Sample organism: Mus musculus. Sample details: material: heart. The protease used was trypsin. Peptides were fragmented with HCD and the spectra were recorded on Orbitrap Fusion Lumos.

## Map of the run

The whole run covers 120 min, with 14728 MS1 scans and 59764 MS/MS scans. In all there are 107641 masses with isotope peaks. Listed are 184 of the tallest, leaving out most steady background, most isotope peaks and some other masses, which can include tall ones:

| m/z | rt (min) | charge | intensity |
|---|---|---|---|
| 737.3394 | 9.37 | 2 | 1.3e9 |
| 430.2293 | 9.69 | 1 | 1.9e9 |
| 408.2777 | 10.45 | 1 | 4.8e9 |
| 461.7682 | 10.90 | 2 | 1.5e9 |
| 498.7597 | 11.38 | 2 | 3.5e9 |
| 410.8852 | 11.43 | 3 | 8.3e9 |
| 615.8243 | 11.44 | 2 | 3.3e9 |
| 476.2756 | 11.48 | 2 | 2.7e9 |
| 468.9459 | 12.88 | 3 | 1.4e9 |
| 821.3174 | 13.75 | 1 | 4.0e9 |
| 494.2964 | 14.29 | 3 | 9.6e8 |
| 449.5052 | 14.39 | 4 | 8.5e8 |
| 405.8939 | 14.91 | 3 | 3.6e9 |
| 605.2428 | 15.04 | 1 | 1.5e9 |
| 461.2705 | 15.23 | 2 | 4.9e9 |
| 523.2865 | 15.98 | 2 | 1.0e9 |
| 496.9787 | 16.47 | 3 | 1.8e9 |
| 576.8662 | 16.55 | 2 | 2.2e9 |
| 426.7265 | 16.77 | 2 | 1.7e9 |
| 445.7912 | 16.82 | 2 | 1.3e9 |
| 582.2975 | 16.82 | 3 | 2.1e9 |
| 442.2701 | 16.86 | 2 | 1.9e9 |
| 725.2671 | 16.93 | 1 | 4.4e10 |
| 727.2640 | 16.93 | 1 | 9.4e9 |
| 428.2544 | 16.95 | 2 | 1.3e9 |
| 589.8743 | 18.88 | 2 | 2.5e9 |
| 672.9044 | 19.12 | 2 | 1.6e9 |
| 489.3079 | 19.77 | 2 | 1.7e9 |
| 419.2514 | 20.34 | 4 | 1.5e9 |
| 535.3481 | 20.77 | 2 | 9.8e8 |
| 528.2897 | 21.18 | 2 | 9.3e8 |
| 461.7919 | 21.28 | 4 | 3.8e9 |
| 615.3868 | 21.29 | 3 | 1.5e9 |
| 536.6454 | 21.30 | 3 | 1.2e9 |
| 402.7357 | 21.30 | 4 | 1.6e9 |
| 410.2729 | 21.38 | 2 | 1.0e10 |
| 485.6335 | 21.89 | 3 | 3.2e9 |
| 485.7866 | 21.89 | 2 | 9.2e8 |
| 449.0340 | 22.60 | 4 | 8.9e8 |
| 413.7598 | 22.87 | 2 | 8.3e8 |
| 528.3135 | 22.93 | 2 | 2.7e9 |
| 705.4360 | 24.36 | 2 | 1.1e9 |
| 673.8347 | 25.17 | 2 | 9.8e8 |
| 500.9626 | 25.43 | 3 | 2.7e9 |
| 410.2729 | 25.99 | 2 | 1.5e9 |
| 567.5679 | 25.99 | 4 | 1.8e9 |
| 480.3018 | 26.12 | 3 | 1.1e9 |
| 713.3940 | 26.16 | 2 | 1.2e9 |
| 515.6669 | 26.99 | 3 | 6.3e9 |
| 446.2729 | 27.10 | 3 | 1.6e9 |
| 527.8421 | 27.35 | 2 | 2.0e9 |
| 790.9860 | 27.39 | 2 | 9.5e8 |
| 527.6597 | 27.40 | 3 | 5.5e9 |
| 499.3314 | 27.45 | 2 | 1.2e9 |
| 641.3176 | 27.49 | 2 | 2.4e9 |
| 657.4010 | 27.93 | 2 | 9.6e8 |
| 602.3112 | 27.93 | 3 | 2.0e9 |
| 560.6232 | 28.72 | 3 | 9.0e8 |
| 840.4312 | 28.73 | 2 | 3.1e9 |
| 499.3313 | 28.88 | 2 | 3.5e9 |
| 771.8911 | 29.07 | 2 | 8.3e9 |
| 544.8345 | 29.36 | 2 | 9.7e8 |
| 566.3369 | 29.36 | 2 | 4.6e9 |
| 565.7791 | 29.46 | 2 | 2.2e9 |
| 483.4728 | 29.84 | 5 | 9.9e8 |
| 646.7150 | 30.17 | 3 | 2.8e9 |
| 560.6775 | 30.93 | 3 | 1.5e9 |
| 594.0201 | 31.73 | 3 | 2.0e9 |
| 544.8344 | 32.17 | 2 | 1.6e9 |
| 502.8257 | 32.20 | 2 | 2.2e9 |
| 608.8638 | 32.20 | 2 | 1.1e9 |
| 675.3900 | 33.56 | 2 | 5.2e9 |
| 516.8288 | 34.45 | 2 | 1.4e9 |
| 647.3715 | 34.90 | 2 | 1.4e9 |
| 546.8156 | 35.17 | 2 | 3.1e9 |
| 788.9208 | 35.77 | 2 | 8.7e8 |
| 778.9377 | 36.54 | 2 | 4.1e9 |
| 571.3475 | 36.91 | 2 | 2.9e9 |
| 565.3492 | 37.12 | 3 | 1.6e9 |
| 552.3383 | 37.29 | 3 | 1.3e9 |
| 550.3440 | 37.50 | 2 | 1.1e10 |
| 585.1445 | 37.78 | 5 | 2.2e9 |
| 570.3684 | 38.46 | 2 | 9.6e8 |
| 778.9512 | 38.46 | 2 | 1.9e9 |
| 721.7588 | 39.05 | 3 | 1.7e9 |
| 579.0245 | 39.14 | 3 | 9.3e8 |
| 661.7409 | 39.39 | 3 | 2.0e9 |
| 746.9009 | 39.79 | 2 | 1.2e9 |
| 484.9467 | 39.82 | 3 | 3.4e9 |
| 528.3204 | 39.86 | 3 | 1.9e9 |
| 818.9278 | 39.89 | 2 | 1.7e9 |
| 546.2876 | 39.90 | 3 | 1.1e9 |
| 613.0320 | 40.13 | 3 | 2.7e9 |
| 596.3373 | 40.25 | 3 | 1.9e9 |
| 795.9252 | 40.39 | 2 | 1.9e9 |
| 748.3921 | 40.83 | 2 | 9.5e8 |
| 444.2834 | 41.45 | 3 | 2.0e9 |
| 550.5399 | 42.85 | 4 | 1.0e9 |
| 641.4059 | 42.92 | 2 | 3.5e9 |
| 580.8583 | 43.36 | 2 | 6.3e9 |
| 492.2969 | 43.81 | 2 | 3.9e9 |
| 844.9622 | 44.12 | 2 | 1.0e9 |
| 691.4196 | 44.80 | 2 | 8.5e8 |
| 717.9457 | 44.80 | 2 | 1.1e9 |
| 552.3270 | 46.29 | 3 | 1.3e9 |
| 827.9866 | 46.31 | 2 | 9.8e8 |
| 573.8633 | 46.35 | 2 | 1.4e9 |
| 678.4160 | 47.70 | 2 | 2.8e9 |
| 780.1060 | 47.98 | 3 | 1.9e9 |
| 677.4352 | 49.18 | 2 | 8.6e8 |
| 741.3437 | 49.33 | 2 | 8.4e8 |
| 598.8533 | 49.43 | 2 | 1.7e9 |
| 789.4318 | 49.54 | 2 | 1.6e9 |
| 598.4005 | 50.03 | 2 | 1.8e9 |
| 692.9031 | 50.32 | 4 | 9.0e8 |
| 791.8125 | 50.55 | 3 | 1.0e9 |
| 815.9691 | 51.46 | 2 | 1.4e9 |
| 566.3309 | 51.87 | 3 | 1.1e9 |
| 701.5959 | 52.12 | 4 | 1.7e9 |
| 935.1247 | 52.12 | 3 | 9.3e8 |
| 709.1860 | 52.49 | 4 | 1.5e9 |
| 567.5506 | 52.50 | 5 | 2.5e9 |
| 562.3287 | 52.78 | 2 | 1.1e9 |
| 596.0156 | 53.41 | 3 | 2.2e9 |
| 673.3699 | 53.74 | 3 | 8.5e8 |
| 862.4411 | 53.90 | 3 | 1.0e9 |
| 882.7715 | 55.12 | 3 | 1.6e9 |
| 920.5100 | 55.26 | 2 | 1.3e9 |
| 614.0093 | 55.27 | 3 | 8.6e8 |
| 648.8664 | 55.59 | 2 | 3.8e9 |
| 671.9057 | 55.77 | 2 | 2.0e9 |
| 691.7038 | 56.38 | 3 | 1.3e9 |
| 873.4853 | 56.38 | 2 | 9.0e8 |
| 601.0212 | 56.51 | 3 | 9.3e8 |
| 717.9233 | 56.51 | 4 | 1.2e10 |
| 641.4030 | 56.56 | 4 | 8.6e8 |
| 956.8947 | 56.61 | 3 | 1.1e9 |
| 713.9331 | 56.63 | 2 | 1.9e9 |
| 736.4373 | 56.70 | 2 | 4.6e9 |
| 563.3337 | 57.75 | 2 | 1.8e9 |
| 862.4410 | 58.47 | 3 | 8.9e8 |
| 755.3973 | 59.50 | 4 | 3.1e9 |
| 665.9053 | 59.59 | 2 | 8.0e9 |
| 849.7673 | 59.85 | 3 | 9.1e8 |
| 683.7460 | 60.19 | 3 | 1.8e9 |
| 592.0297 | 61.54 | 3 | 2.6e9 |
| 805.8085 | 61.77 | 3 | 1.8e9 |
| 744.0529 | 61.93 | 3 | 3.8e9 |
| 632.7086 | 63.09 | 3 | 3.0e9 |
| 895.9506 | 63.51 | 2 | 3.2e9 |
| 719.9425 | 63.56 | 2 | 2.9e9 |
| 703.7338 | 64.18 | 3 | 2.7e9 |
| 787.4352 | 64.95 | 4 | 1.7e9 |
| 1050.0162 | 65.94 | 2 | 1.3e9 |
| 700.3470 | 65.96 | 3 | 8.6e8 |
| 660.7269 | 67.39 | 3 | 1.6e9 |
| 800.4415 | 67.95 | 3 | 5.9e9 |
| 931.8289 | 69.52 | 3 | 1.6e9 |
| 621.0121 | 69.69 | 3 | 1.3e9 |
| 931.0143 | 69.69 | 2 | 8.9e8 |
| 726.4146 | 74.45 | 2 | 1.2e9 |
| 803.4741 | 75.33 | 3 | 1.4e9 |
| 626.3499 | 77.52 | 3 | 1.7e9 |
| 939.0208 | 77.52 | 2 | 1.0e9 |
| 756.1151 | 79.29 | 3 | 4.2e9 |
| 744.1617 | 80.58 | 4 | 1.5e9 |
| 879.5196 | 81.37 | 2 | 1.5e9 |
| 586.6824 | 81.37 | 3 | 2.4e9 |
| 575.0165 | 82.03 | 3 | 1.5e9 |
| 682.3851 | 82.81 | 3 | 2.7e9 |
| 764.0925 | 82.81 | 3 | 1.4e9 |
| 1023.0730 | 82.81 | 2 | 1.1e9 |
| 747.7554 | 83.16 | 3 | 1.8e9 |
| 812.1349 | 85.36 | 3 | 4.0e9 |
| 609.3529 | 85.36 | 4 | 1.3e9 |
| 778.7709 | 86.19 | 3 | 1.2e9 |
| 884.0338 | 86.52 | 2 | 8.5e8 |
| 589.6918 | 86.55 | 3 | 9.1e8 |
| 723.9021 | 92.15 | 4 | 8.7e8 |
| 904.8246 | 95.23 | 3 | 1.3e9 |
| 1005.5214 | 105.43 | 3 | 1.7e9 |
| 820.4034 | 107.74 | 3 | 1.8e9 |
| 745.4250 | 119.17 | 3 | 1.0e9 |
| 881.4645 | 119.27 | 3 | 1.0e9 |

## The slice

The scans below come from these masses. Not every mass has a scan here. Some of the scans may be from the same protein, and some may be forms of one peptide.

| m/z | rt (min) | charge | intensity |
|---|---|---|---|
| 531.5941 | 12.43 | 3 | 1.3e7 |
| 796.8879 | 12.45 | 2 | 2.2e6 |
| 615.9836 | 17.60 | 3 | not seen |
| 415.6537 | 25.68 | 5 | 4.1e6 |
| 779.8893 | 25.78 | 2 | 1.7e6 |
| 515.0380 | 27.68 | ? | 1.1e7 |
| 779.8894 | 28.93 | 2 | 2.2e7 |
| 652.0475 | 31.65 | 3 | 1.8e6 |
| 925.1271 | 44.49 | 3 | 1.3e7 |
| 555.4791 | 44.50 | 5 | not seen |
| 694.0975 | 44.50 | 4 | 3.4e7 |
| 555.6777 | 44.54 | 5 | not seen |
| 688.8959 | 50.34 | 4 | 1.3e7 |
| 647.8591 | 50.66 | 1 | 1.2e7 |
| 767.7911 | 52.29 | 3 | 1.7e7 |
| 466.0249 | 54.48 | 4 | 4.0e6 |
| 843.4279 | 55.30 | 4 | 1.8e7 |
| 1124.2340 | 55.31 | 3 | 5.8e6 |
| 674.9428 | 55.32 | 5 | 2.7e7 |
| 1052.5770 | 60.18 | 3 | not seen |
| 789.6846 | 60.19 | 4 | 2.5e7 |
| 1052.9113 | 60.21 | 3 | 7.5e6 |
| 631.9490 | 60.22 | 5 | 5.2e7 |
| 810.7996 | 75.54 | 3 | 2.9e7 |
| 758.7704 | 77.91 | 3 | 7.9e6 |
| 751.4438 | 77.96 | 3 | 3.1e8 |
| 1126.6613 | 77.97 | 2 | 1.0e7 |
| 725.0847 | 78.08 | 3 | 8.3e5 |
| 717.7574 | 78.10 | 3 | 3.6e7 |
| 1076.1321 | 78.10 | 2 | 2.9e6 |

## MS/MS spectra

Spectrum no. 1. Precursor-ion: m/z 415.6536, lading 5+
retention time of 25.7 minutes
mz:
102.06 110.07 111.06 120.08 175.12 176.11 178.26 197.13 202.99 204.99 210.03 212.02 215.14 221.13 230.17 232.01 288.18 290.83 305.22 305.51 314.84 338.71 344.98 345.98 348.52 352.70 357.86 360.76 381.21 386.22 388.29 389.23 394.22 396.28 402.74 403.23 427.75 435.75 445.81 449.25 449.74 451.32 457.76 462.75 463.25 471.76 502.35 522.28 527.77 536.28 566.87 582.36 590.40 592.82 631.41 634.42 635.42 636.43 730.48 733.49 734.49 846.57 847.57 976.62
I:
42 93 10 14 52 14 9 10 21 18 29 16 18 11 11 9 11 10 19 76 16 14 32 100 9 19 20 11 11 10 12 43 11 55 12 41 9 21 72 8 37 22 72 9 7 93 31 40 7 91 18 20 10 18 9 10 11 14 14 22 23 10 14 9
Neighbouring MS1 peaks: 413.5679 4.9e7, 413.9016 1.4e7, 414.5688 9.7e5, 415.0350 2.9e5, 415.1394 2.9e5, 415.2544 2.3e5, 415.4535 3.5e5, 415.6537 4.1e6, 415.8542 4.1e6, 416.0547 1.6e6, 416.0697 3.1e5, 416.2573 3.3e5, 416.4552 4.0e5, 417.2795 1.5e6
Annotated peaks: 175.12 y1+, 360.76 y3++, 396.28 y4++, 445.81 y5++, 502.35 y6++, 566.87 y7++, 288.18 b2++, 352.70 b3++, 403.23 b4++, 471.76 b5++, 314.84 b5+++, 536.28 b6++, 357.86 b6+++, 592.82 b7++, 590.40 y2-NH3+, 394.22 b4-H2O++, 462.75 b5-H2O++, 463.25 b5-NH3++, 527.77 b6-NH3++, 102.06 Imm-E, 110.07 Imm-H, 305.22 intact tag
First choice: [TMTpro]-NRETHEIVALK[TMTpro]R
Probability correct: 99%
Alternative assignments: -
From: Cyclin-dependent kinase 5 (Cdk5, P49615)

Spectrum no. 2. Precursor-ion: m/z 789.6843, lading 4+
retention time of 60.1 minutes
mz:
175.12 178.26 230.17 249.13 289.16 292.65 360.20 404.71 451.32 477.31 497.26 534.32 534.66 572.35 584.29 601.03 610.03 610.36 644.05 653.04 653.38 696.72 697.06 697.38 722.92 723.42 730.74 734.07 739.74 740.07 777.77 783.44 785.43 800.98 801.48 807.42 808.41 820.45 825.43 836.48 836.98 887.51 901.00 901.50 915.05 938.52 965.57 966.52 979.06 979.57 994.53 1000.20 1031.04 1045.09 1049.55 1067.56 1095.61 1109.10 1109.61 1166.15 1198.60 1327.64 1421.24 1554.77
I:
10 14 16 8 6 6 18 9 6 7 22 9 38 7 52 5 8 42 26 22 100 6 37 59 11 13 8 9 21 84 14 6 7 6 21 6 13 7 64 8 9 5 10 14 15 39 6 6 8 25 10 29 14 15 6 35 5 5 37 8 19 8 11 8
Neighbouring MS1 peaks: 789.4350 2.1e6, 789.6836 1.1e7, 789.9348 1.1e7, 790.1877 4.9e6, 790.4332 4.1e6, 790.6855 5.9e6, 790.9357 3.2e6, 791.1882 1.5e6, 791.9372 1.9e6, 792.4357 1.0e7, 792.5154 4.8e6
Annotated peaks: 175.12 y1+, 289.16 y2+, 360.20 y3+, 497.26 y4+, 249.13 y4++, 584.29 y5+, 292.65 y5++, 697.38 y6+, 825.43 y7+, 938.52 y8+, 1067.56 y9+, 1198.60 y10+, 1327.64 y11+, 1554.77 y13+, 477.31 b4+++, 801.48 b6++, 534.66 b6+++, 572.35 b7+++, 915.05 b8++, 610.36 b8+++, 979.57 b9++, 653.38 b9+++, 1045.09 b10++, 697.06 b10+++, 1109.61 b11++, 740.07 b11+++, 1166.15 b12++, 777.77 b12+++, 820.45 b13+++, 994.53 b18+++, 807.42 y7-H2O+, 808.41 y7-NH3+, 404.71 y7-NH3++, 1049.55 y9-H2O+, 785.43 precursor-NH3++++
First choice: [TMTpro]-K[TMTpro]K[TMTpro]MEGDLNEMEIQLSHANR
Probability correct: 99%
Alternative assignments: -
From: Myosin-7 (Myh7, Q91Z83)

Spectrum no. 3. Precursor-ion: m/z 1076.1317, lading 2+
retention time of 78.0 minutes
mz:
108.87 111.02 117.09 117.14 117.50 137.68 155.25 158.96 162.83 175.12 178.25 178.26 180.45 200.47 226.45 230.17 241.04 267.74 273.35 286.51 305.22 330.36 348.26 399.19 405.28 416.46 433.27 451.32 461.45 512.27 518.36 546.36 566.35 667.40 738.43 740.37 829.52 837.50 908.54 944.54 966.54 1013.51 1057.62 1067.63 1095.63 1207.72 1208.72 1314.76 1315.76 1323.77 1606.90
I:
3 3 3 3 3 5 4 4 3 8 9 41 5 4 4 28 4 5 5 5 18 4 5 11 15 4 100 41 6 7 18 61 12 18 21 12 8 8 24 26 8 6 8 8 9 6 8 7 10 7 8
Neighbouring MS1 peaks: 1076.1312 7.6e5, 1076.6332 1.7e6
Annotated peaks: 451.32 y1+, 566.35 y2+, 667.40 y3+, 738.43 y4+, 837.50 y5+, 908.54 y6+, 1207.72 y9+, 433.27 b1+, 546.36 b2+, 829.52 b5+, 944.54 b6+, 1057.62 b7+, 1314.76 b10+, 405.28 a1+, 518.36 a2+, 1067.63 precursor-NH3++, 399.19 int PSVD, 512.27 int PSVDI, 305.22 intact tag, 1208.72 y9+ isotope, 1315.76 b10+ isotope
First choice: [TMTpro]-QLPSVDISVAVATDK[TMTpro]
Probability correct: 99%
Alternative assignments: -
From: Pyruvate dehydrogenase protein X component, mitochondrial (Pdhx, Q8BKZ9)

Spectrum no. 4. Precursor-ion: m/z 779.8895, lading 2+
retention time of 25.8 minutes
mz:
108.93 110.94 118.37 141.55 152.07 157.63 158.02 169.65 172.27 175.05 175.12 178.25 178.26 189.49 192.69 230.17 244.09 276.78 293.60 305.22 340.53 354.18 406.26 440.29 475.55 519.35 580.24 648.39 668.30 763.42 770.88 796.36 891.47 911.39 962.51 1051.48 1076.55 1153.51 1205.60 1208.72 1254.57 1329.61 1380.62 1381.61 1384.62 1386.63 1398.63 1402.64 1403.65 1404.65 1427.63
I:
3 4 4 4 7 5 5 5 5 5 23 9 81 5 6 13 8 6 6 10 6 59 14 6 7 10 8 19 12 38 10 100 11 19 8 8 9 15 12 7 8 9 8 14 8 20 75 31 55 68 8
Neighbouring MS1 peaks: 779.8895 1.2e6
Annotated peaks: 175.12 y1+, 668.30 y5+, 796.36 y6+, 911.39 y7+, 1153.51 y9+, 406.26 b1+, 519.35 b2+, 648.39 b3+, 763.42 b4+, 891.47 b5+, 1384.62 b9+, 770.88 precursor-H2O++, 305.22 intact tag
First choice: [TMTpro]-TLEDQMNE[Dehydrated]HR
Probability correct: 85%
Alternative assignments: anything else - 15%
From: Myosin-7 (Myh7, Q91Z83)

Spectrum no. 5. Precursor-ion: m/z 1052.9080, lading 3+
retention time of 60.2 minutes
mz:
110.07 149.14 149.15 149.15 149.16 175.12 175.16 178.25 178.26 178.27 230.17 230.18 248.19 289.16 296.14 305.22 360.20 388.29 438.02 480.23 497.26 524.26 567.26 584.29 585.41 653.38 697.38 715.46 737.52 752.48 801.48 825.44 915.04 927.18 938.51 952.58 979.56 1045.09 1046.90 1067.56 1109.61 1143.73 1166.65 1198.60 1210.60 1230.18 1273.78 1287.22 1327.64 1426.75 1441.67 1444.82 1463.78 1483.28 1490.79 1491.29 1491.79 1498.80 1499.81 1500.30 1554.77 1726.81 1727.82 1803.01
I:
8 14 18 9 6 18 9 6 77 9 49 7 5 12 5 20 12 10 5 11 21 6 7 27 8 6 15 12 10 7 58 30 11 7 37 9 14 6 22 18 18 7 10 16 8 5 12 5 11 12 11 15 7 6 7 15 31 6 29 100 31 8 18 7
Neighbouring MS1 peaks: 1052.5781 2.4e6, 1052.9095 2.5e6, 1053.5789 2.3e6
Annotated peaks: 175.12 y1+, 289.16 y2+, 360.20 y3+, 497.26 y4+, 584.29 y5+, 697.38 y6+, 825.44 y7+, 938.51 y8+, 1067.56 y9+, 1198.60 y10+, 1327.64 y11+, 1441.67 y12+, 1554.77 y13+, 1726.81 y15+, 737.52 b1+, 585.41 b2++, 715.46 b4++, 801.48 b6++, 915.04 b8++, 979.56 b9++, 1045.09 b10++, 1109.61 b11++, 1230.18 b13++, 1491.29 b18++, 480.23 y4-NH3+, 567.26 y5-NH3+, 1046.90 precursor-NH3+++, 296.14 int SHA, 110.07 Imm-H, 305.22 intact tag, 1491.79 b18++ isotope, 1727.82 y15+ isotope
First choice: [TMTpro]-K[TMTpro]K[TMTpro]MEGDLNEMEIQLSHANR isolated at M+1
Probability correct: 99%
Alternative assignments: -
From: Myosin-7 (Myh7, Q91Z83)

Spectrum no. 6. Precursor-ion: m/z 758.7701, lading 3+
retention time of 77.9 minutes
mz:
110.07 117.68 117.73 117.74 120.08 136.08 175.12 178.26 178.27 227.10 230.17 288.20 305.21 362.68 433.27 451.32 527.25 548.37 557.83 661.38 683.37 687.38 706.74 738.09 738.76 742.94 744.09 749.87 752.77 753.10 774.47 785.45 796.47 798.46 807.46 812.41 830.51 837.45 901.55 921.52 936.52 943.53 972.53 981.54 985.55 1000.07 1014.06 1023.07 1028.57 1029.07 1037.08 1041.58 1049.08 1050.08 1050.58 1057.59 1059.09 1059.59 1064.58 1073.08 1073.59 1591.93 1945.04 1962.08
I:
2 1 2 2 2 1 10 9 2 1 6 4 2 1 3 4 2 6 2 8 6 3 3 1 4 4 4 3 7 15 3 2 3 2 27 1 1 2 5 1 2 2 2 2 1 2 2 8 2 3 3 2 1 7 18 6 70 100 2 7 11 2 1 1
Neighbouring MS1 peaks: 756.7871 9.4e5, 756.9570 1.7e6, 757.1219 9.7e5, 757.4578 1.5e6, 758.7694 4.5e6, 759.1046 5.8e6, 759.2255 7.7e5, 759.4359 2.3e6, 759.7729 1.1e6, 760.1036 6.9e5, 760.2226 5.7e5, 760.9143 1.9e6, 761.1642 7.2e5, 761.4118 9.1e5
Annotated peaks: 175.12 y1+, 830.51 y7+, 901.55 y8+, 742.94 y10++, 807.46 y11++, 921.52 y13++, 433.27 b1+, 661.38 b3+, 687.38 b6++, 943.53 b11++, 1000.07 b12++, 798.46 y11-H2O++, 1041.58 b13-H2O++, 752.77 precursor-H2O+++, 753.10 precursor-NH3+++, 305.21 intact tag
First choice: [TMTpro]-QLDEK[TMTpro]EALISQLTR plus a sodium ion in place of a proton (+21.982 Da), site not determined
Probability correct: 90%
Alternative assignments: -
From: Myosin-7 (Myh7, Q91Z83)

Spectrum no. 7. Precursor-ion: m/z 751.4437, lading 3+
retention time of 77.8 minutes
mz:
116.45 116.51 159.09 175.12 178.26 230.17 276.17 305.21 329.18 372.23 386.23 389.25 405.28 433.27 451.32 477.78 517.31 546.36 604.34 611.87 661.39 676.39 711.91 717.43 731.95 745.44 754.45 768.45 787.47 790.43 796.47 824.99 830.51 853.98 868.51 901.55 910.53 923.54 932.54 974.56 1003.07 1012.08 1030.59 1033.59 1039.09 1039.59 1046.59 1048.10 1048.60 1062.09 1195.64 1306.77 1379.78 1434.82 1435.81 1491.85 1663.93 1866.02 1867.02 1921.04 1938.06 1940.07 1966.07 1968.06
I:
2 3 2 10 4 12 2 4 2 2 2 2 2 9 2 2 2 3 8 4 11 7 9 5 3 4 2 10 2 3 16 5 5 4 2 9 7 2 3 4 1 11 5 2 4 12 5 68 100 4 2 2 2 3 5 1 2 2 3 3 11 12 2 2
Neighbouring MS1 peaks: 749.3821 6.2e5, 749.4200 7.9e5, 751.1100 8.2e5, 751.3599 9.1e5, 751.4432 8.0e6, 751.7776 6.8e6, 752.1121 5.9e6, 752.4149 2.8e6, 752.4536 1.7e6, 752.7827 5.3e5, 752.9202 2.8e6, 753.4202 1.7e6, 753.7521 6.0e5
Against scan 6, the neutral mass is about 21.98 Da lighter. Shared peaks include that scan's b1+, b3+, y1+, y7+ and y8+. Shifted by that mass, divided by the ion's charge: scan 6's b6++ to 676.39, b11++ to 932.54, y10++ to 731.95, y11++ to 796.47, y13++ to 910.53.
Annotated peaks: 175.12 y1+, 276.17 y2+, 389.25 y3+, 517.31 y4+, 604.34 y5+, 717.43 y6+, 830.51 y7+, 901.55 y8+, 1030.59 y9+, 731.95 y10++, 796.47 y11++, 853.98 y12++, 910.53 y13++, 433.27 b1+, 546.36 b2+, 661.39 b3+, 790.43 b4+, 611.87 b5++, 676.39 b6++, 711.91 b7++, 768.45 b8++, 824.99 b9++, 868.51 b10++, 932.54 b11++, 372.23 y3-NH3+, 787.47 y11-H2O++, 923.54 b11-H2O++, 405.28 a1+, 745.44 precursor-H2O+++, 329.18 int ISQ, 305.21 intact tag
First choice: [TMTpro]-QLDEK[TMTpro]EALISQLTR
Probability correct: 99%
Alternative assignments: -
From: Myosin-7 (Myh7, Q91Z83)

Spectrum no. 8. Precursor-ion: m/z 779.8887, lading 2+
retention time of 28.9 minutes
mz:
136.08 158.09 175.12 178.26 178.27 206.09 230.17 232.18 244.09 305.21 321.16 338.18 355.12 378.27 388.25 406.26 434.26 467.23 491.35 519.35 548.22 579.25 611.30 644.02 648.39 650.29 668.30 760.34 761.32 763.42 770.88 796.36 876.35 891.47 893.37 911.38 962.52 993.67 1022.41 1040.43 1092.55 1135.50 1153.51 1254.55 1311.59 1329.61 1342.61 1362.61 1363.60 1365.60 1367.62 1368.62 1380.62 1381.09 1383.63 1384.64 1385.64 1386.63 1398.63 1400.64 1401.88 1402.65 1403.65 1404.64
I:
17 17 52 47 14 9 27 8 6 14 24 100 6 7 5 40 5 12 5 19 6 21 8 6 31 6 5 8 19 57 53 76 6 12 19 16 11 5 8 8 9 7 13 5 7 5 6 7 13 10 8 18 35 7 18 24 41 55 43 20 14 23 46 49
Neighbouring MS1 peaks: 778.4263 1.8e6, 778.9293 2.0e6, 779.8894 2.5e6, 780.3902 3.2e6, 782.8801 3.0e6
Same precursor as scan 4, but 3 min later. Recurring here: scan 4's b4+, b5+, b9+, y1+, y5+, y6+, y7+ and y9+.
Annotated peaks: 175.12 y1+, 668.30 y5+, 796.36 y6+, 911.38 y7+, 1040.43 y8+, 1153.51 y9+, 406.26 b1+, 519.35 b2+, 648.39 b3+, 763.42 b4+, 891.47 b5+, 1384.64 b9+, 158.09 y1-NH3+, 650.29 y5-H2O+, 893.37 y7-H2O+, 1022.41 y8-H2O+, 1135.50 y9-H2O+, 1367.62 b9-NH3+, 378.27 a1+, 491.35 a2+, 770.88 precursor-H2O++, 305.21 intact tag
First choice: [TMTpro]-TLEDQMNE[Dehydrated]HR
Probability correct: 85%
Alternative assignments: anything else - 15%
From: Myosin-7 (Myh7, Q91Z83)

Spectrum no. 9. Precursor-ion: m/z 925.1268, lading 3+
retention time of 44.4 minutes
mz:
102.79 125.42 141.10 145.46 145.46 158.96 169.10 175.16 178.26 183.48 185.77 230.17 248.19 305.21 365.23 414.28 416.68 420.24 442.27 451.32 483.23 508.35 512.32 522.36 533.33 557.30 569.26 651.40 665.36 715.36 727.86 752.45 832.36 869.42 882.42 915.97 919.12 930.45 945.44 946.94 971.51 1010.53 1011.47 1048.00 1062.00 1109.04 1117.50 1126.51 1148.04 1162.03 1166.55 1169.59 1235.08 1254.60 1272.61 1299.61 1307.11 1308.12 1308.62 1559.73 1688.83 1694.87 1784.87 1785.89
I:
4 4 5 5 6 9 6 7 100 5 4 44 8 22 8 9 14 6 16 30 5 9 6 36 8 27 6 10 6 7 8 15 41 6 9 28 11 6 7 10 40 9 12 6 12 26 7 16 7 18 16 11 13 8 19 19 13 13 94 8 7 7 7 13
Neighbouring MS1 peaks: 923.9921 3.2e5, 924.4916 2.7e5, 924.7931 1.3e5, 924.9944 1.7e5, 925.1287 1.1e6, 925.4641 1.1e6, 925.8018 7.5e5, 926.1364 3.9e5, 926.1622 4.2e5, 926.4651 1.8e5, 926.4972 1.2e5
Annotated peaks: 451.32 y1+, 522.36 y2+, 651.40 y3+, 752.45 y4+, 1010.53 y6+, 1559.73 y10+, 971.51 y13++, 1109.04 y15++, 1166.55 y16++, 442.27 b1+, 557.30 b2+, 832.36 b4+, 416.68 b4++, 945.44 b5+, 882.42 b11++, 946.94 b12++, 1011.47 b13++, 1062.00 b14++, 1126.51 b15++, 1162.03 b16++, 727.86 b9-NH3++, 1117.50 b15-H2O++, 414.28 a1+, 919.12 precursor-H2O+++, 512.32 int LLRE, 305.21 intact tag
First choice: [TMTpro]-HDC[Carbamidomethyl]DLLREQYEEETEAK[TMTpro]
Probability correct: 99%
Alternative assignments: -
From: Myosin-7 (Myh7, Q91Z83)

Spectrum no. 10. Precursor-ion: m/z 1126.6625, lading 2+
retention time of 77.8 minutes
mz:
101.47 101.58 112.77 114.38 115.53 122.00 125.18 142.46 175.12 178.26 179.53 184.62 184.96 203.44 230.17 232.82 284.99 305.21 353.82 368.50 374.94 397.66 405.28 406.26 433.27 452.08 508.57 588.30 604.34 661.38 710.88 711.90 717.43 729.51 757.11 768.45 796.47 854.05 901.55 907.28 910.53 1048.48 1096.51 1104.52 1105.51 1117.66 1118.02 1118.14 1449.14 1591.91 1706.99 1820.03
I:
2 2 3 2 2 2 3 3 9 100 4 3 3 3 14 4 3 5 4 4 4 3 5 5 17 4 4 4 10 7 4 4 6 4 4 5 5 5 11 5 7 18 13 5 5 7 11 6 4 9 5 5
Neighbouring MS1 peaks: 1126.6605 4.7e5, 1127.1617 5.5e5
The same neutral mass as scan 7, at another charge and at about the same time. Shared peaks include that scan's b7++, b8++, y1+, y5+, y6+, y8+, y11++ and y13++.
Annotated peaks: 175.12 y1+, 604.34 y5+, 717.43 y6+, 901.55 y8+, 1591.91 y11+, 796.47 y11++, 1706.99 y12+, 1820.03 y13+, 910.53 y13++, 433.27 b1+, 661.38 b3+, 711.90 b7++, 768.45 b8++, 405.28 a1+, 1117.66 precursor-H2O++, 1118.14 precursor-NH3++, 305.21 intact tag
First choice: [TMTpro]-QLDEK[TMTpro]EALISQLTR
Probability correct: 99%
Alternative assignments: -
From: Myosin-7 (Myh7, Q91Z83)

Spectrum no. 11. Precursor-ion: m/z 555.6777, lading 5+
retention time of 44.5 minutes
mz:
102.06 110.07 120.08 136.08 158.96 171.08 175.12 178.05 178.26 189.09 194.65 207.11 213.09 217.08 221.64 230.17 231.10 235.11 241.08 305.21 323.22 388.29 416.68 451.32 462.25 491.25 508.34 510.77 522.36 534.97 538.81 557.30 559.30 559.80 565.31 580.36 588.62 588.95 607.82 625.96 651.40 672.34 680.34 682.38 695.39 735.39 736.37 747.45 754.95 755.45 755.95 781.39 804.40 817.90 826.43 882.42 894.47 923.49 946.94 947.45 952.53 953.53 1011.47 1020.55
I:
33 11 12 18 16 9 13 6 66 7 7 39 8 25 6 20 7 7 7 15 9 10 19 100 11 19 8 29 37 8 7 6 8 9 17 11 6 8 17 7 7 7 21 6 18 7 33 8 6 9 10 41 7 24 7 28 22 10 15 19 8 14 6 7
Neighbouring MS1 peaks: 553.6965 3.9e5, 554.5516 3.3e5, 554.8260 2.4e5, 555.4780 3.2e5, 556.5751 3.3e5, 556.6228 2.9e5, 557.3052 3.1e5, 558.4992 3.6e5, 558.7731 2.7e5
Annotated peaks: 451.32 y1+, 522.36 y2+, 651.40 y3+, 221.64 b1++, 557.30 b2+, 416.68 b4++, 607.82 b7++, 672.34 b8++, 736.37 b9++, 491.25 b9+++, 817.90 b10++, 882.42 b11++, 588.62 b11+++, 946.94 b12++, 1011.47 b13++, 102.06 Imm-E, 110.07 Imm-H, 136.08 Imm-Y, 305.21 intact tag, 588.95 b11+++ isotope, 947.45 b12++ isotope
First choice: [TMTpro]-HDC[Carbamidomethyl]DLLREQYEEETEAK[TMTpro] isolated at M+1
Probability correct: 99%
Alternative assignments: -
From: Myosin-7 (Myh7, Q91Z83)

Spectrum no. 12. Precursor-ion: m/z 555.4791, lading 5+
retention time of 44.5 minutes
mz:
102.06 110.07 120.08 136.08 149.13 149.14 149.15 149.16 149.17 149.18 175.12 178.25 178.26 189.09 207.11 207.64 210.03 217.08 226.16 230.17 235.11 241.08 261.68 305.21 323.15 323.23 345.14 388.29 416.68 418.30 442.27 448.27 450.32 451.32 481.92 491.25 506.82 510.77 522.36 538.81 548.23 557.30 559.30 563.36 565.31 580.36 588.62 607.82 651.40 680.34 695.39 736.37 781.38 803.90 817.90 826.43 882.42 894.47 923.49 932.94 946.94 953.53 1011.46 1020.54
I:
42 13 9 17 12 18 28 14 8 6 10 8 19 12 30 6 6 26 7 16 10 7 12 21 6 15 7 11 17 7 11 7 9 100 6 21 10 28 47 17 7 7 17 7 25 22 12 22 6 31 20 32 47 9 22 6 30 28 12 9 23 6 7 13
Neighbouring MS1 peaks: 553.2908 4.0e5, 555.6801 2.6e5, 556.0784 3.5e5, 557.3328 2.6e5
The same neutral mass as scan 9, at another charge and at about the same time. Shared peaks include that scan's b2+, b4++, b11++, b12++, b13++, y1+, y2+ and y3+.
Annotated peaks: 451.32 y1+, 226.16 y1++, 522.36 y2+, 261.68 y2++, 651.40 y3+, 442.27 b1+, 557.30 b2+, 416.68 b4++, 607.82 b7++, 736.37 b9++, 491.25 b9+++, 817.90 b10++, 882.42 b11++, 588.62 b11+++, 946.94 b12++, 1011.46 b13++, 102.06 Imm-E, 110.07 Imm-H, 136.08 Imm-Y, 305.21 intact tag
First choice: [TMTpro]-HDC[Carbamidomethyl]DLLREQYEEETEAK[TMTpro]
Probability correct: 99%
Alternative assignments: -
From: Myosin-7 (Myh7, Q91Z83)

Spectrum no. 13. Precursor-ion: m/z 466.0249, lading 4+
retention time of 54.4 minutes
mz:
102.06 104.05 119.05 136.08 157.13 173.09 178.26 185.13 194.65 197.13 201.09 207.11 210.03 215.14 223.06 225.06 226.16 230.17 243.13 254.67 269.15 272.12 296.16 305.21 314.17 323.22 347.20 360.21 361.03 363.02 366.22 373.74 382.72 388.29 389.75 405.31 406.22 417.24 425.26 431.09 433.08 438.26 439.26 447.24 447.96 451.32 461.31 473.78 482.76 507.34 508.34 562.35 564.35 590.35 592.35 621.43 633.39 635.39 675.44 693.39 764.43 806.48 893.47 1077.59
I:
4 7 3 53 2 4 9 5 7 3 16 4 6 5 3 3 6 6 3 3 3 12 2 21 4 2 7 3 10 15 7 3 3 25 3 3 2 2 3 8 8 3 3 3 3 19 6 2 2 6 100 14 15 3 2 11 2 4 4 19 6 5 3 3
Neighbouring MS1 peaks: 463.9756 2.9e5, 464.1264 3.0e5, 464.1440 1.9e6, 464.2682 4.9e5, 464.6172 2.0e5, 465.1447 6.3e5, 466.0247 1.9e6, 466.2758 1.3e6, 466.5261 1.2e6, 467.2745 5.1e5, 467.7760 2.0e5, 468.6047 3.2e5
Annotated peaks: 451.32 y1+, 226.16 y1++, 508.34 y2+, 254.67 y2++, 621.43 y3+, 1077.59 b7+, 102.06 Imm-E, 136.08 Imm-Y, 305.21 intact tag
First choice: [TMTpro]-VC[Carbamidomethyl]GTLLEYLGK[TMTpro]
Probability correct: 30%
Alternative assignments: anything else - 70%
From: SPRY domain containing 3 (Spryd3, E9Q9B3), if the peptide is right

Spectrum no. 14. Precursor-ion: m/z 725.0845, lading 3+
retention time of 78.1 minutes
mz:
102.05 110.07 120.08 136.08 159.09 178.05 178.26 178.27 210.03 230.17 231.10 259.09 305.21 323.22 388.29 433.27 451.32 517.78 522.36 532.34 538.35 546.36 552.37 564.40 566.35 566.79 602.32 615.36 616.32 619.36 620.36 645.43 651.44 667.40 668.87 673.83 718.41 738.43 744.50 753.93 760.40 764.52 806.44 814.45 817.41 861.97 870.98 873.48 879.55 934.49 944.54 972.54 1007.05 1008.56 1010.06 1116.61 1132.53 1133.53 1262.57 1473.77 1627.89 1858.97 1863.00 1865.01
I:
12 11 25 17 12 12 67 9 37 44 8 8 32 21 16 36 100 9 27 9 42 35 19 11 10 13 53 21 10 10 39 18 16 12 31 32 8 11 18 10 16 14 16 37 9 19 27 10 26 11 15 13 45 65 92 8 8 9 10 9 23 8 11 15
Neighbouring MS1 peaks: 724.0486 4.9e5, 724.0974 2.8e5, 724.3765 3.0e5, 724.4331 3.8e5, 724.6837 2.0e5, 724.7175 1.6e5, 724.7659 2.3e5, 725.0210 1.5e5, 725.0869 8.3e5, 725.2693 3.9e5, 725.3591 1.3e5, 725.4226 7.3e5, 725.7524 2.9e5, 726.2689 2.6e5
Annotated peaks: no ion series assigned
First choice: none found

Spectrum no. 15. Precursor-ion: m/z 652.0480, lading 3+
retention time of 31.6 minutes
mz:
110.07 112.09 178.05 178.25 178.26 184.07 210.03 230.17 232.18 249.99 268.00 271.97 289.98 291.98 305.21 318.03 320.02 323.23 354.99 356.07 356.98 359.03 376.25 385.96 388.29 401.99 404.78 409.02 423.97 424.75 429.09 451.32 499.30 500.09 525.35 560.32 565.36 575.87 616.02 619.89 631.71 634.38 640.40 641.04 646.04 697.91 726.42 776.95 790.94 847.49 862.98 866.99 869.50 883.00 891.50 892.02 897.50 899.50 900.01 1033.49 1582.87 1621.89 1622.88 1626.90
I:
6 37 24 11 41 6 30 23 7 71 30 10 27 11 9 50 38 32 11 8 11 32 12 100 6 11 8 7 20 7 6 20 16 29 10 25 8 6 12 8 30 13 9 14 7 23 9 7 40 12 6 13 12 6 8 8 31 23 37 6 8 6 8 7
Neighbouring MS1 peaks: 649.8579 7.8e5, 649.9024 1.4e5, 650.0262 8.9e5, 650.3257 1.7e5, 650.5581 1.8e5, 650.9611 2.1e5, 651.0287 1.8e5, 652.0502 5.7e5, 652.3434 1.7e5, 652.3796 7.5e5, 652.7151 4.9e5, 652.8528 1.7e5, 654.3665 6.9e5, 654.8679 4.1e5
Annotated peaks: 1033.49 y9+, 376.25 b1+, 404.78 b2++, 525.35 b4++, 575.87 b5++, 640.40 b6++, 646.04 precursor-H2O+++, 112.09 Imm-R-NH3, 305.21 intact tag
First choice: [TMTpro]-AK[TMTpro]LQTENGELSR
Probability correct: 90%
Alternative assignments: -
From: Myosin-7 (Myh7, Q91Z83)

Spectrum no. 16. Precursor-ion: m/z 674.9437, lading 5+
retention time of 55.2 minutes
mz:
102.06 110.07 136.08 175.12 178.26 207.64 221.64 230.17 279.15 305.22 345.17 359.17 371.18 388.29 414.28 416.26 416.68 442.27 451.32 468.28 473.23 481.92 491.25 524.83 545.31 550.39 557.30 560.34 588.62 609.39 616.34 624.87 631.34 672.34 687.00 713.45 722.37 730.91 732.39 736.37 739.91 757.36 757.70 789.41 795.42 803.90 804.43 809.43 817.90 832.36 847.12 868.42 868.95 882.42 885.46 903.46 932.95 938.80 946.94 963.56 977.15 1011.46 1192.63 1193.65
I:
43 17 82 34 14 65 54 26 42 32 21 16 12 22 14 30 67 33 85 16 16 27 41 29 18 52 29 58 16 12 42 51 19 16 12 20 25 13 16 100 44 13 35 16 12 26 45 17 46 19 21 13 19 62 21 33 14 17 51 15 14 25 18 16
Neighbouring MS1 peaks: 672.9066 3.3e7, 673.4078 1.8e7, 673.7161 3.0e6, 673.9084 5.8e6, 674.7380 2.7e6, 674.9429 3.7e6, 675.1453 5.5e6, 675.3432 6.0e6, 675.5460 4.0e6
Relative to scan 12, this peptide measures about 597.32 Da heavier. The peaks in common include scan 12's b4++, b9++, b9+++, b10++, b11++, b11+++, b12++ and b13++. Shifted by that mass, divided by the ion's charge: that scan's y1++ to 524.83 (y6++ here), y2++ to 560.34 (y7++ here).
Annotated peaks: 175.12 y1+, 416.26 y3+, 545.31 y4+, 616.34 y5+, 524.83 y6++, 560.34 y7++, 624.87 y8++, 739.91 y10++, 804.43 y11++, 868.95 y12++, 809.43 y17+++, 847.12 y18+++, 885.46 y19+++, 938.80 y20+++, 977.15 y21+++, 442.27 b1+, 221.64 b1++, 557.30 b2+, 279.15 b2++, 359.17 b3++, 832.36 b4+, 416.68 b4++, 473.23 b5++, 672.34 b8++, 736.37 b9++, 491.25 b9+++, 817.90 b10++, 882.42 b11++, 588.62 b11+++, 946.94 b12++, 1011.46 b13++, 730.91 y10-H2O++, 795.42 y11-H2O++, 414.28 a1+, 102.06 Imm-E, 110.07 Imm-H, 136.08 Imm-Y, 305.22 intact tag
First choice: [TMTpro]-HDC[Carbamidomethyl]DLLREQYEEETEAK[TMTpro]AELQR
Probability correct: 99%
Alternative assignments: -
From: Myosin-7 (Myh7, Q91Z83)

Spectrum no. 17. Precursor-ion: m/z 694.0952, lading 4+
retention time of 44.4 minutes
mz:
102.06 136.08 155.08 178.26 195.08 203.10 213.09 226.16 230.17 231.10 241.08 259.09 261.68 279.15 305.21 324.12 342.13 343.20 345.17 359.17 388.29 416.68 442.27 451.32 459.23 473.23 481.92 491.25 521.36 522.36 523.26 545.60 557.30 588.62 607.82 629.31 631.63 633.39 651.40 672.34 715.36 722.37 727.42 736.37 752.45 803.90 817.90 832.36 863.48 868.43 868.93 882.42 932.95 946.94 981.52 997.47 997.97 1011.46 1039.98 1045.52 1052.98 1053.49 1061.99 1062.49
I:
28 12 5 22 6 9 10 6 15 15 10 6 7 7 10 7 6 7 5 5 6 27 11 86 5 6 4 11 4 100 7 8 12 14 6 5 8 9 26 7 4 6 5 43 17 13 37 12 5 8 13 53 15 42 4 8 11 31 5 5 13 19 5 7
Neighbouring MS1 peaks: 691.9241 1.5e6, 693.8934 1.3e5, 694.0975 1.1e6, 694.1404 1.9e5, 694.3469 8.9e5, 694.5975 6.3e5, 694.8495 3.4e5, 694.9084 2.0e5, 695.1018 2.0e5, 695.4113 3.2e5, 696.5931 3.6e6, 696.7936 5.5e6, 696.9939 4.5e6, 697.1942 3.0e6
Same neutral mass as scan 9, at another charge and at about the same time. The peaks in common include that scan's b11++, b12++, b13++, b14++, y1+, y2+, y3+ and y4+.
Annotated peaks: 451.32 y1+, 226.16 y1++, 522.36 y2+, 261.68 y2++, 651.40 y3+, 752.45 y4+, 442.27 b1+, 557.30 b2+, 279.15 b2++, 359.17 b3++, 832.36 b4+, 416.68 b4++, 473.23 b5++, 607.82 b7++, 672.34 b8++, 736.37 b9++, 491.25 b9+++, 817.90 b10++, 545.60 b10+++, 882.42 b11++, 588.62 b11+++, 946.94 b12++, 631.63 b12+++, 1011.46 b13++, 1061.99 b14++, 633.39 y3-H2O+, 863.48 y5-H2O+, 1052.98 b14-H2O++, 1053.49 b14-NH3++, 203.10 int ET-CO, 213.09 int ET-H2O, 231.10 int ET, 241.08 int EE-H2O, 259.09 int EE, 102.06 Imm-E, 136.08 Imm-Y, 305.21 intact tag, 1062.49 b14++ isotope
First choice: [TMTpro]-HDC[Carbamidomethyl]DLLREQYEEETEAK[TMTpro]
Probability correct: 99%
Alternative assignments: -
From: Myosin-7 (Myh7, Q91Z83)

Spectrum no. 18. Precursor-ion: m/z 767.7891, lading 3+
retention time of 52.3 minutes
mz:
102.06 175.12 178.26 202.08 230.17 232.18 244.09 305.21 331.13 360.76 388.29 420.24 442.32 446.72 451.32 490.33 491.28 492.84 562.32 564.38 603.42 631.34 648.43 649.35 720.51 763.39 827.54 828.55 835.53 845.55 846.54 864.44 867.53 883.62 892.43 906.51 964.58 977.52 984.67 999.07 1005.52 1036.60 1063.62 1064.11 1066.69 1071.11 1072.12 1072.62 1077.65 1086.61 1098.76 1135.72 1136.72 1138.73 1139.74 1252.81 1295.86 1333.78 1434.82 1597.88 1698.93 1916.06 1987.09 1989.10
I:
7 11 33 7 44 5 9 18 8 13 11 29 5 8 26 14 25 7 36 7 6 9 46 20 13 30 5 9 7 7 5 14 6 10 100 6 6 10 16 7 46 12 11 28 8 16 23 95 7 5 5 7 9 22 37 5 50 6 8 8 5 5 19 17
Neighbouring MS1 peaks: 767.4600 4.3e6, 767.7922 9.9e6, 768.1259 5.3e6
Annotated peaks: 175.12 y1+, 720.51 y3+, 360.76 y3++, 835.53 y4+, 964.58 y5+, 1077.65 y6+, 1333.78 y8+, 1434.82 y9+, 1597.88 y10+, 1698.93 y11+, 906.51 y12++, 490.33 b2+, 603.42 b3+, 867.53 b5+, 1064.11 b13++, 102.06 Imm-E, 305.21 intact tag
First choice: GK[TMTpro]LTYTQQLEDLK[TMTpro]R
Probability correct: 90%
Alternative assignments: -
From: Myosin-7 (Myh7, Q91Z83)
Likely co-fragmented peptide: [TMTpro]-DAASNEIPTLTK[TMTpro]K[TMTpro] (3+), giving 451.32 y1+, 491.28 b2+, 562.32 b3+, 649.35 b4+, 763.39 b5+, 883.62 y2+, 892.43 b6+, 984.67 y3+, 1005.52 b7+, 1295.86 y6+

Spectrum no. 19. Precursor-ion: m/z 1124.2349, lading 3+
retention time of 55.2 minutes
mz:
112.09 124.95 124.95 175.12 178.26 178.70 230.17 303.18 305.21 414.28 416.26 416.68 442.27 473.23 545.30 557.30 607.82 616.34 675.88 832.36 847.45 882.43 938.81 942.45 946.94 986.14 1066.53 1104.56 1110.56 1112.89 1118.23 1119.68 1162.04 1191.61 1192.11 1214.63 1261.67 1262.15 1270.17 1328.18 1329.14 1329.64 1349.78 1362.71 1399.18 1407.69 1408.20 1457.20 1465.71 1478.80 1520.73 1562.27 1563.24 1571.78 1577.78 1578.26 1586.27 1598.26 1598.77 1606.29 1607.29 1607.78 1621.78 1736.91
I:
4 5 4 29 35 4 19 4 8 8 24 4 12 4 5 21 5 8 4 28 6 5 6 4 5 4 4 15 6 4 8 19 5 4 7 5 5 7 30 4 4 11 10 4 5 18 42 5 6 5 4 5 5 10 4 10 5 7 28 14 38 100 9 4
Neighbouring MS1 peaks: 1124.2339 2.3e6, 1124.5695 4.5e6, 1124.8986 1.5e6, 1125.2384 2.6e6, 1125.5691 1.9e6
The same neutral mass as scan 16, at another charge and at about the same time. Shared peaks include that scan's b4++, b5++, b11++, b12++, y1+, y3+, y4+ and y5+.
Annotated peaks: 175.12 y1+, 303.18 y2+, 416.26 y3+, 545.30 y4+, 616.34 y5+, 1119.68 y7+, 1349.78 y9+, 1478.80 y10+, 1736.91 y12+, 1270.17 y18++, 1407.69 y20++, 442.27 b1+, 557.30 b2+, 832.36 b4+, 416.68 b4++, 473.23 b5++, 1214.63 b7+, 607.82 b7++, 882.43 b11++, 946.94 b12++, 1162.04 b16++, 1598.77 b21++, 1261.67 y18-NH3++, 1399.18 y20-NH3++, 414.28 a1+, 1118.23 precursor-H2O+++, 112.09 Imm-R-NH3, 305.21 intact tag, 1408.20 y20++ isotope
First choice: [TMTpro]-HDC[Carbamidomethyl]DLLREQYEEETEAK[TMTpro]AELQR
Probability correct: 99%
Alternative assignments: -
From: Myosin-7 (Myh7, Q91Z83)

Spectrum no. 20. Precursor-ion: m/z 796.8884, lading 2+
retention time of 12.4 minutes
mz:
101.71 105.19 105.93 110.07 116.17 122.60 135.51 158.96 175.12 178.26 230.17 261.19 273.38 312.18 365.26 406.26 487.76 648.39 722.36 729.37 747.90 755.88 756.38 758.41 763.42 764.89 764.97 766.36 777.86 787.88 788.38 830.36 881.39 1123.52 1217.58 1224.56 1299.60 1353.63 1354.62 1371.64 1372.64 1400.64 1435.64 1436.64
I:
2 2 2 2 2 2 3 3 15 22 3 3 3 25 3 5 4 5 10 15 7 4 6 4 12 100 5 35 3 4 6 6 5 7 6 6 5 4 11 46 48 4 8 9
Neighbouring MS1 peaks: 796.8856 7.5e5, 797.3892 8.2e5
Compared with scan 4, this peptide measures about 34.00 Da heavier. Shared peaks include scan 4's b1+, b3+, b4+ and y1+. Moved by the same mass: that scan's y6+ to 830.36.
Annotated peaks: 175.12 y1+, 312.18 y2+, 830.36 y6+, 406.26 b1+, 648.39 b3+, 763.42 b4+, 766.36 y6-CH4SO+, 881.39 y7-CH4SO+, 1123.52 y9-CH4SO+, 1400.64 b9-H2O+, 764.89 precursor-CH4SO++, 787.88 precursor-H2O++, 788.38 precursor-NH3++, 110.07 Imm-H
First choice: [TMTpro]-TLEDQM[Oxidation]NEHR
Probability correct: 99%
Alternative assignments: -
From: Myosin-7 (Myh7, Q91Z83)

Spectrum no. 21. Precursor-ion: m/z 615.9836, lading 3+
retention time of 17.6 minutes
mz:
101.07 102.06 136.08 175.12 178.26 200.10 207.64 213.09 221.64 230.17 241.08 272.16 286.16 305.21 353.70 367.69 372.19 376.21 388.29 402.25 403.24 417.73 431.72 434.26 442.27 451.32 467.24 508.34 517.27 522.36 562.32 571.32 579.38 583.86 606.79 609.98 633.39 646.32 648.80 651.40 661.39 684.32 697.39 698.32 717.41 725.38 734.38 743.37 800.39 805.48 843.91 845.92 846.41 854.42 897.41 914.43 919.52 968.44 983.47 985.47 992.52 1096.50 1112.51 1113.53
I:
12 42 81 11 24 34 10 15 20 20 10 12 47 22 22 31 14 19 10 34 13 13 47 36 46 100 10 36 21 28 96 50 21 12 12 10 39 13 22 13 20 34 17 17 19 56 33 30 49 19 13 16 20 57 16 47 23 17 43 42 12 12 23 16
Compared with scan 17, this peptide measures about 927.42 Da lighter. Recurring here: that scan's y1+, y2+ and y3+.
Annotated peaks: 451.32 y1+, 522.36 y2+, 651.40 y3+, 992.52 y6+, 434.26 b1+, 562.32 b2+, 725.38 b3+, 854.42 b4+, 983.47 b5+, 1112.51 b6+, 633.39 y3-H2O+, 717.41 y4-NH3+, 697.39 a3+, 609.98 precursor-H2O+++, 101.07 Imm-Q, 102.06 Imm-E, 136.08 Imm-Y, 305.21 intact tag
First choice: [TMTpro]-EQYEEET[Dehydrated]EAK[TMTpro]
Probability correct: 65%
Alternative assignments: [TMTpro]-EQYEEETE[Dehydrated]AK[TMTpro] - 20%; [TMTpro]-EQYEEE[Dehydrated]TEAK[TMTpro] - 5%
From: Myosin-7 (Myh7, Q91Z83)

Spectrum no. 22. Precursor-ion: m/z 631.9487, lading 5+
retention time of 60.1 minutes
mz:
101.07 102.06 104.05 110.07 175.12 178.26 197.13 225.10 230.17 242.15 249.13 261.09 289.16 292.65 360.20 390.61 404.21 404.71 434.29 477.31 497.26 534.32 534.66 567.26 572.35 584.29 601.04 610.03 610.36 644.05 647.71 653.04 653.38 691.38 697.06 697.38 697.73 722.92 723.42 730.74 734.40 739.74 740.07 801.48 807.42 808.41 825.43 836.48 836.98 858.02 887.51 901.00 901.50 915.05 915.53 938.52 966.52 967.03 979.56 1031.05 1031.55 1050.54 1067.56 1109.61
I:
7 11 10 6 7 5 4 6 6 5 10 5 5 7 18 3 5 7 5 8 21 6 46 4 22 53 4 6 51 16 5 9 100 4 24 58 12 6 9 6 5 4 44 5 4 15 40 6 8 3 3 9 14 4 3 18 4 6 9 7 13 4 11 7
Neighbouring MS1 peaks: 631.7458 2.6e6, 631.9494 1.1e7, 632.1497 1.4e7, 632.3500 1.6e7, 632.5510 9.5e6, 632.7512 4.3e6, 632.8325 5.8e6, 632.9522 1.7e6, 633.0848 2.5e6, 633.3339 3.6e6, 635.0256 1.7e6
Same neutral mass as scan 2, in a different charge state and at about the same time. Recurring here: scan 2's y4+, y4++, y5+, y5++, y6+, y7+, y8+ and y9+.
Annotated peaks: 175.12 y1+, 289.16 y2+, 360.20 y3+, 497.26 y4+, 249.13 y4++, 584.29 y5+, 292.65 y5++, 697.38 y6+, 825.43 y7+, 938.52 y8+, 1067.56 y9+, 390.61 b2+++, 434.29 b3+++, 477.31 b4+++, 801.48 b6++, 534.66 b6+++, 858.02 b7++, 572.35 b7+++, 915.05 b8++, 610.36 b8+++, 979.56 b9++, 653.38 b9+++, 697.06 b10+++, 1109.61 b11++, 740.07 b11+++, 567.26 y5-NH3+, 807.42 y7-H2O+, 808.41 y7-NH3+, 404.21 y7-H2O++, 404.71 y7-NH3++, 1050.54 y9-NH3+, 225.10 int SH, 242.15 int IQ, 261.09 int ME, 101.07 Imm-Q, 102.06 Imm-E, 104.05 Imm-M, 110.07 Imm-H
First choice: [TMTpro]-K[TMTpro]K[TMTpro]MEGDLNEMEIQLSHANR
Probability correct: 99%
Alternative assignments: -
From: Myosin-7 (Myh7, Q91Z83)

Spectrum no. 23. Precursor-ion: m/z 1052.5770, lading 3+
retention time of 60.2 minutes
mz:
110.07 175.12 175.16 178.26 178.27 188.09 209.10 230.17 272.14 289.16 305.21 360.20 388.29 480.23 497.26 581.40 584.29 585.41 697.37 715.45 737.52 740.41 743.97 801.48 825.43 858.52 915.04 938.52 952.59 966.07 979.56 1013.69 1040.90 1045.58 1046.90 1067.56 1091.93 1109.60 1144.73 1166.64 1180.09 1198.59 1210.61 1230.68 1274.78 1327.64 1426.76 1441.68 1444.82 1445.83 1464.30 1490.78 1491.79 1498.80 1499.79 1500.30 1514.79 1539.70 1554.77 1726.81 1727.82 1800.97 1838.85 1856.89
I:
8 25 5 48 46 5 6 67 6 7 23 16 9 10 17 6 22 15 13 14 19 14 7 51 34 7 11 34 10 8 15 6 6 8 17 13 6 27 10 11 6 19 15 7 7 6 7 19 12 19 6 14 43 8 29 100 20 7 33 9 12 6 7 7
The same neutral mass as scan 2, in a different charge state and at about the same time. The peaks in common include that scan's y5+, y6+, y7+, y8+, y9+, y10+, y11+ and y13+.
Annotated peaks: 175.12 y1+, 289.16 y2+, 360.20 y3+, 497.26 y4+, 584.29 y5+, 697.37 y6+, 825.43 y7+, 938.52 y8+, 1067.56 y9+, 1198.59 y10+, 1327.64 y11+, 1441.68 y12+, 1554.77 y13+, 1726.81 y15+, 737.52 b1+, 585.41 b2++, 715.45 b4++, 801.48 b6++, 915.04 b8++, 979.56 b9++, 1109.60 b11++, 272.14 y2-NH3+, 480.23 y4-NH3+, 1838.85 y16-NH3+, 1046.90 precursor-NH3+++, 209.10 int HA, 110.07 Imm-H, 305.21 intact tag, 1727.82 y15+ isotope
First choice: [TMTpro]-K[TMTpro]K[TMTpro]MEGDLNEMEIQLSHANR
Probability correct: 99%
Alternative assignments: -
From: Myosin-7 (Myh7, Q91Z83)

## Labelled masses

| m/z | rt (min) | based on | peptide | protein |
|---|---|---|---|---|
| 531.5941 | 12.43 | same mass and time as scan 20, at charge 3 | [TMTpro]-TLEDQM[Oxidation]NEHR | Myh7 |
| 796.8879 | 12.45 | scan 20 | [TMTpro]-TLEDQM[Oxidation]NEHR | Myh7 |
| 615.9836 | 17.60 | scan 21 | [TMTpro]-EQYEEET[Dehydrated]EAK[TMTpro] (site uncertain) | Myh7 |
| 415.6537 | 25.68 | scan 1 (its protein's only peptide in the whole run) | [TMTpro]-NRETHEIVALK[TMTpro]R | Cdk5 (rests on one peptide) |
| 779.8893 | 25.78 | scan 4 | [TMTpro]-TLEDQMNE[Dehydrated]HR | Myh7 |
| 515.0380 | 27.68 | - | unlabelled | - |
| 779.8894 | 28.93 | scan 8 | [TMTpro]-TLEDQMNE[Dehydrated]HR | Myh7 |
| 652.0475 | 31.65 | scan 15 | [TMTpro]-AK[TMTpro]LQTENGELSR | Myh7 |
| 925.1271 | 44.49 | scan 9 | [TMTpro]-HDC[Carbamidomethyl]DLLREQYEEETEAK[TMTpro] | Myh7 |
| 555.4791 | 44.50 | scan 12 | [TMTpro]-HDC[Carbamidomethyl]DLLREQYEEETEAK[TMTpro] | Myh7 |
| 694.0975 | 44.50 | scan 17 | [TMTpro]-HDC[Carbamidomethyl]DLLREQYEEETEAK[TMTpro] | Myh7 |
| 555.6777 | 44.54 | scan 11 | [TMTpro]-HDC[Carbamidomethyl]DLLREQYEEETEAK[TMTpro] isolated at M+1 | Myh7 |
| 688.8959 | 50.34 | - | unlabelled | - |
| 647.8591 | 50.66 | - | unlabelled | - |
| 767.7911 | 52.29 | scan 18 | GK[TMTpro]LTYTQQLEDLK[TMTpro]R | Myh7 |
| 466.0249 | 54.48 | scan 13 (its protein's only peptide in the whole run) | [TMTpro]-VC[Carbamidomethyl]GTLLEYLGK[TMTpro] (only a guess) | Spryd3, if the peptide is right (rests on one peptide) |
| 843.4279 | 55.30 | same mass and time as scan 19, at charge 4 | [TMTpro]-HDC[Carbamidomethyl]DLLREQYEEETEAK[TMTpro]AELQR | Myh7 |
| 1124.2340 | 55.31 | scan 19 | [TMTpro]-HDC[Carbamidomethyl]DLLREQYEEETEAK[TMTpro]AELQR | Myh7 |
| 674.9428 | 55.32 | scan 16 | [TMTpro]-HDC[Carbamidomethyl]DLLREQYEEETEAK[TMTpro]AELQR | Myh7 |
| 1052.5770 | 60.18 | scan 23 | [TMTpro]-K[TMTpro]K[TMTpro]MEGDLNEMEIQLSHANR | Myh7 |
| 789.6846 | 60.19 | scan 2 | [TMTpro]-K[TMTpro]K[TMTpro]MEGDLNEMEIQLSHANR | Myh7 |
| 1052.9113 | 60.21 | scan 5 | [TMTpro]-K[TMTpro]K[TMTpro]MEGDLNEMEIQLSHANR isolated at M+1 | Myh7 |
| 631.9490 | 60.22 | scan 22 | [TMTpro]-K[TMTpro]K[TMTpro]MEGDLNEMEIQLSHANR | Myh7 |
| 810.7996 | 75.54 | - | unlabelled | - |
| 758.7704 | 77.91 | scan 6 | [TMTpro]-QLDEK[TMTpro]EALISQLTR plus a sodium ion in place of a proton (+21.982 Da), site not determined | Myh7 |
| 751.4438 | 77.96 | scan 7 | [TMTpro]-QLDEK[TMTpro]EALISQLTR | Myh7 |
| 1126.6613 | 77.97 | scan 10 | [TMTpro]-QLDEK[TMTpro]EALISQLTR | Myh7 |
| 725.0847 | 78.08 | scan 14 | unlabelled | - |
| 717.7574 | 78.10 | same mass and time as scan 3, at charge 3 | [TMTpro]-QLPSVDISVAVATDK[TMTpro] | Pdhx |
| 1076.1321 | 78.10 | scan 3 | [TMTpro]-QLPSVDISVAVATDK[TMTpro] | Pdhx |

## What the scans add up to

- Scans 2, 4, 5, 6, 7, 8, 9, 10, 11, 12, 15, 16, 17, 18, 19, 20, 21, 22 and 23: 8 peptides of Myosin-7 (Myh7, Q91Z83). These scans cover residues 1251-1260, 1278-1317, 1338-1359 and 1616-1634 of its 1935 residues.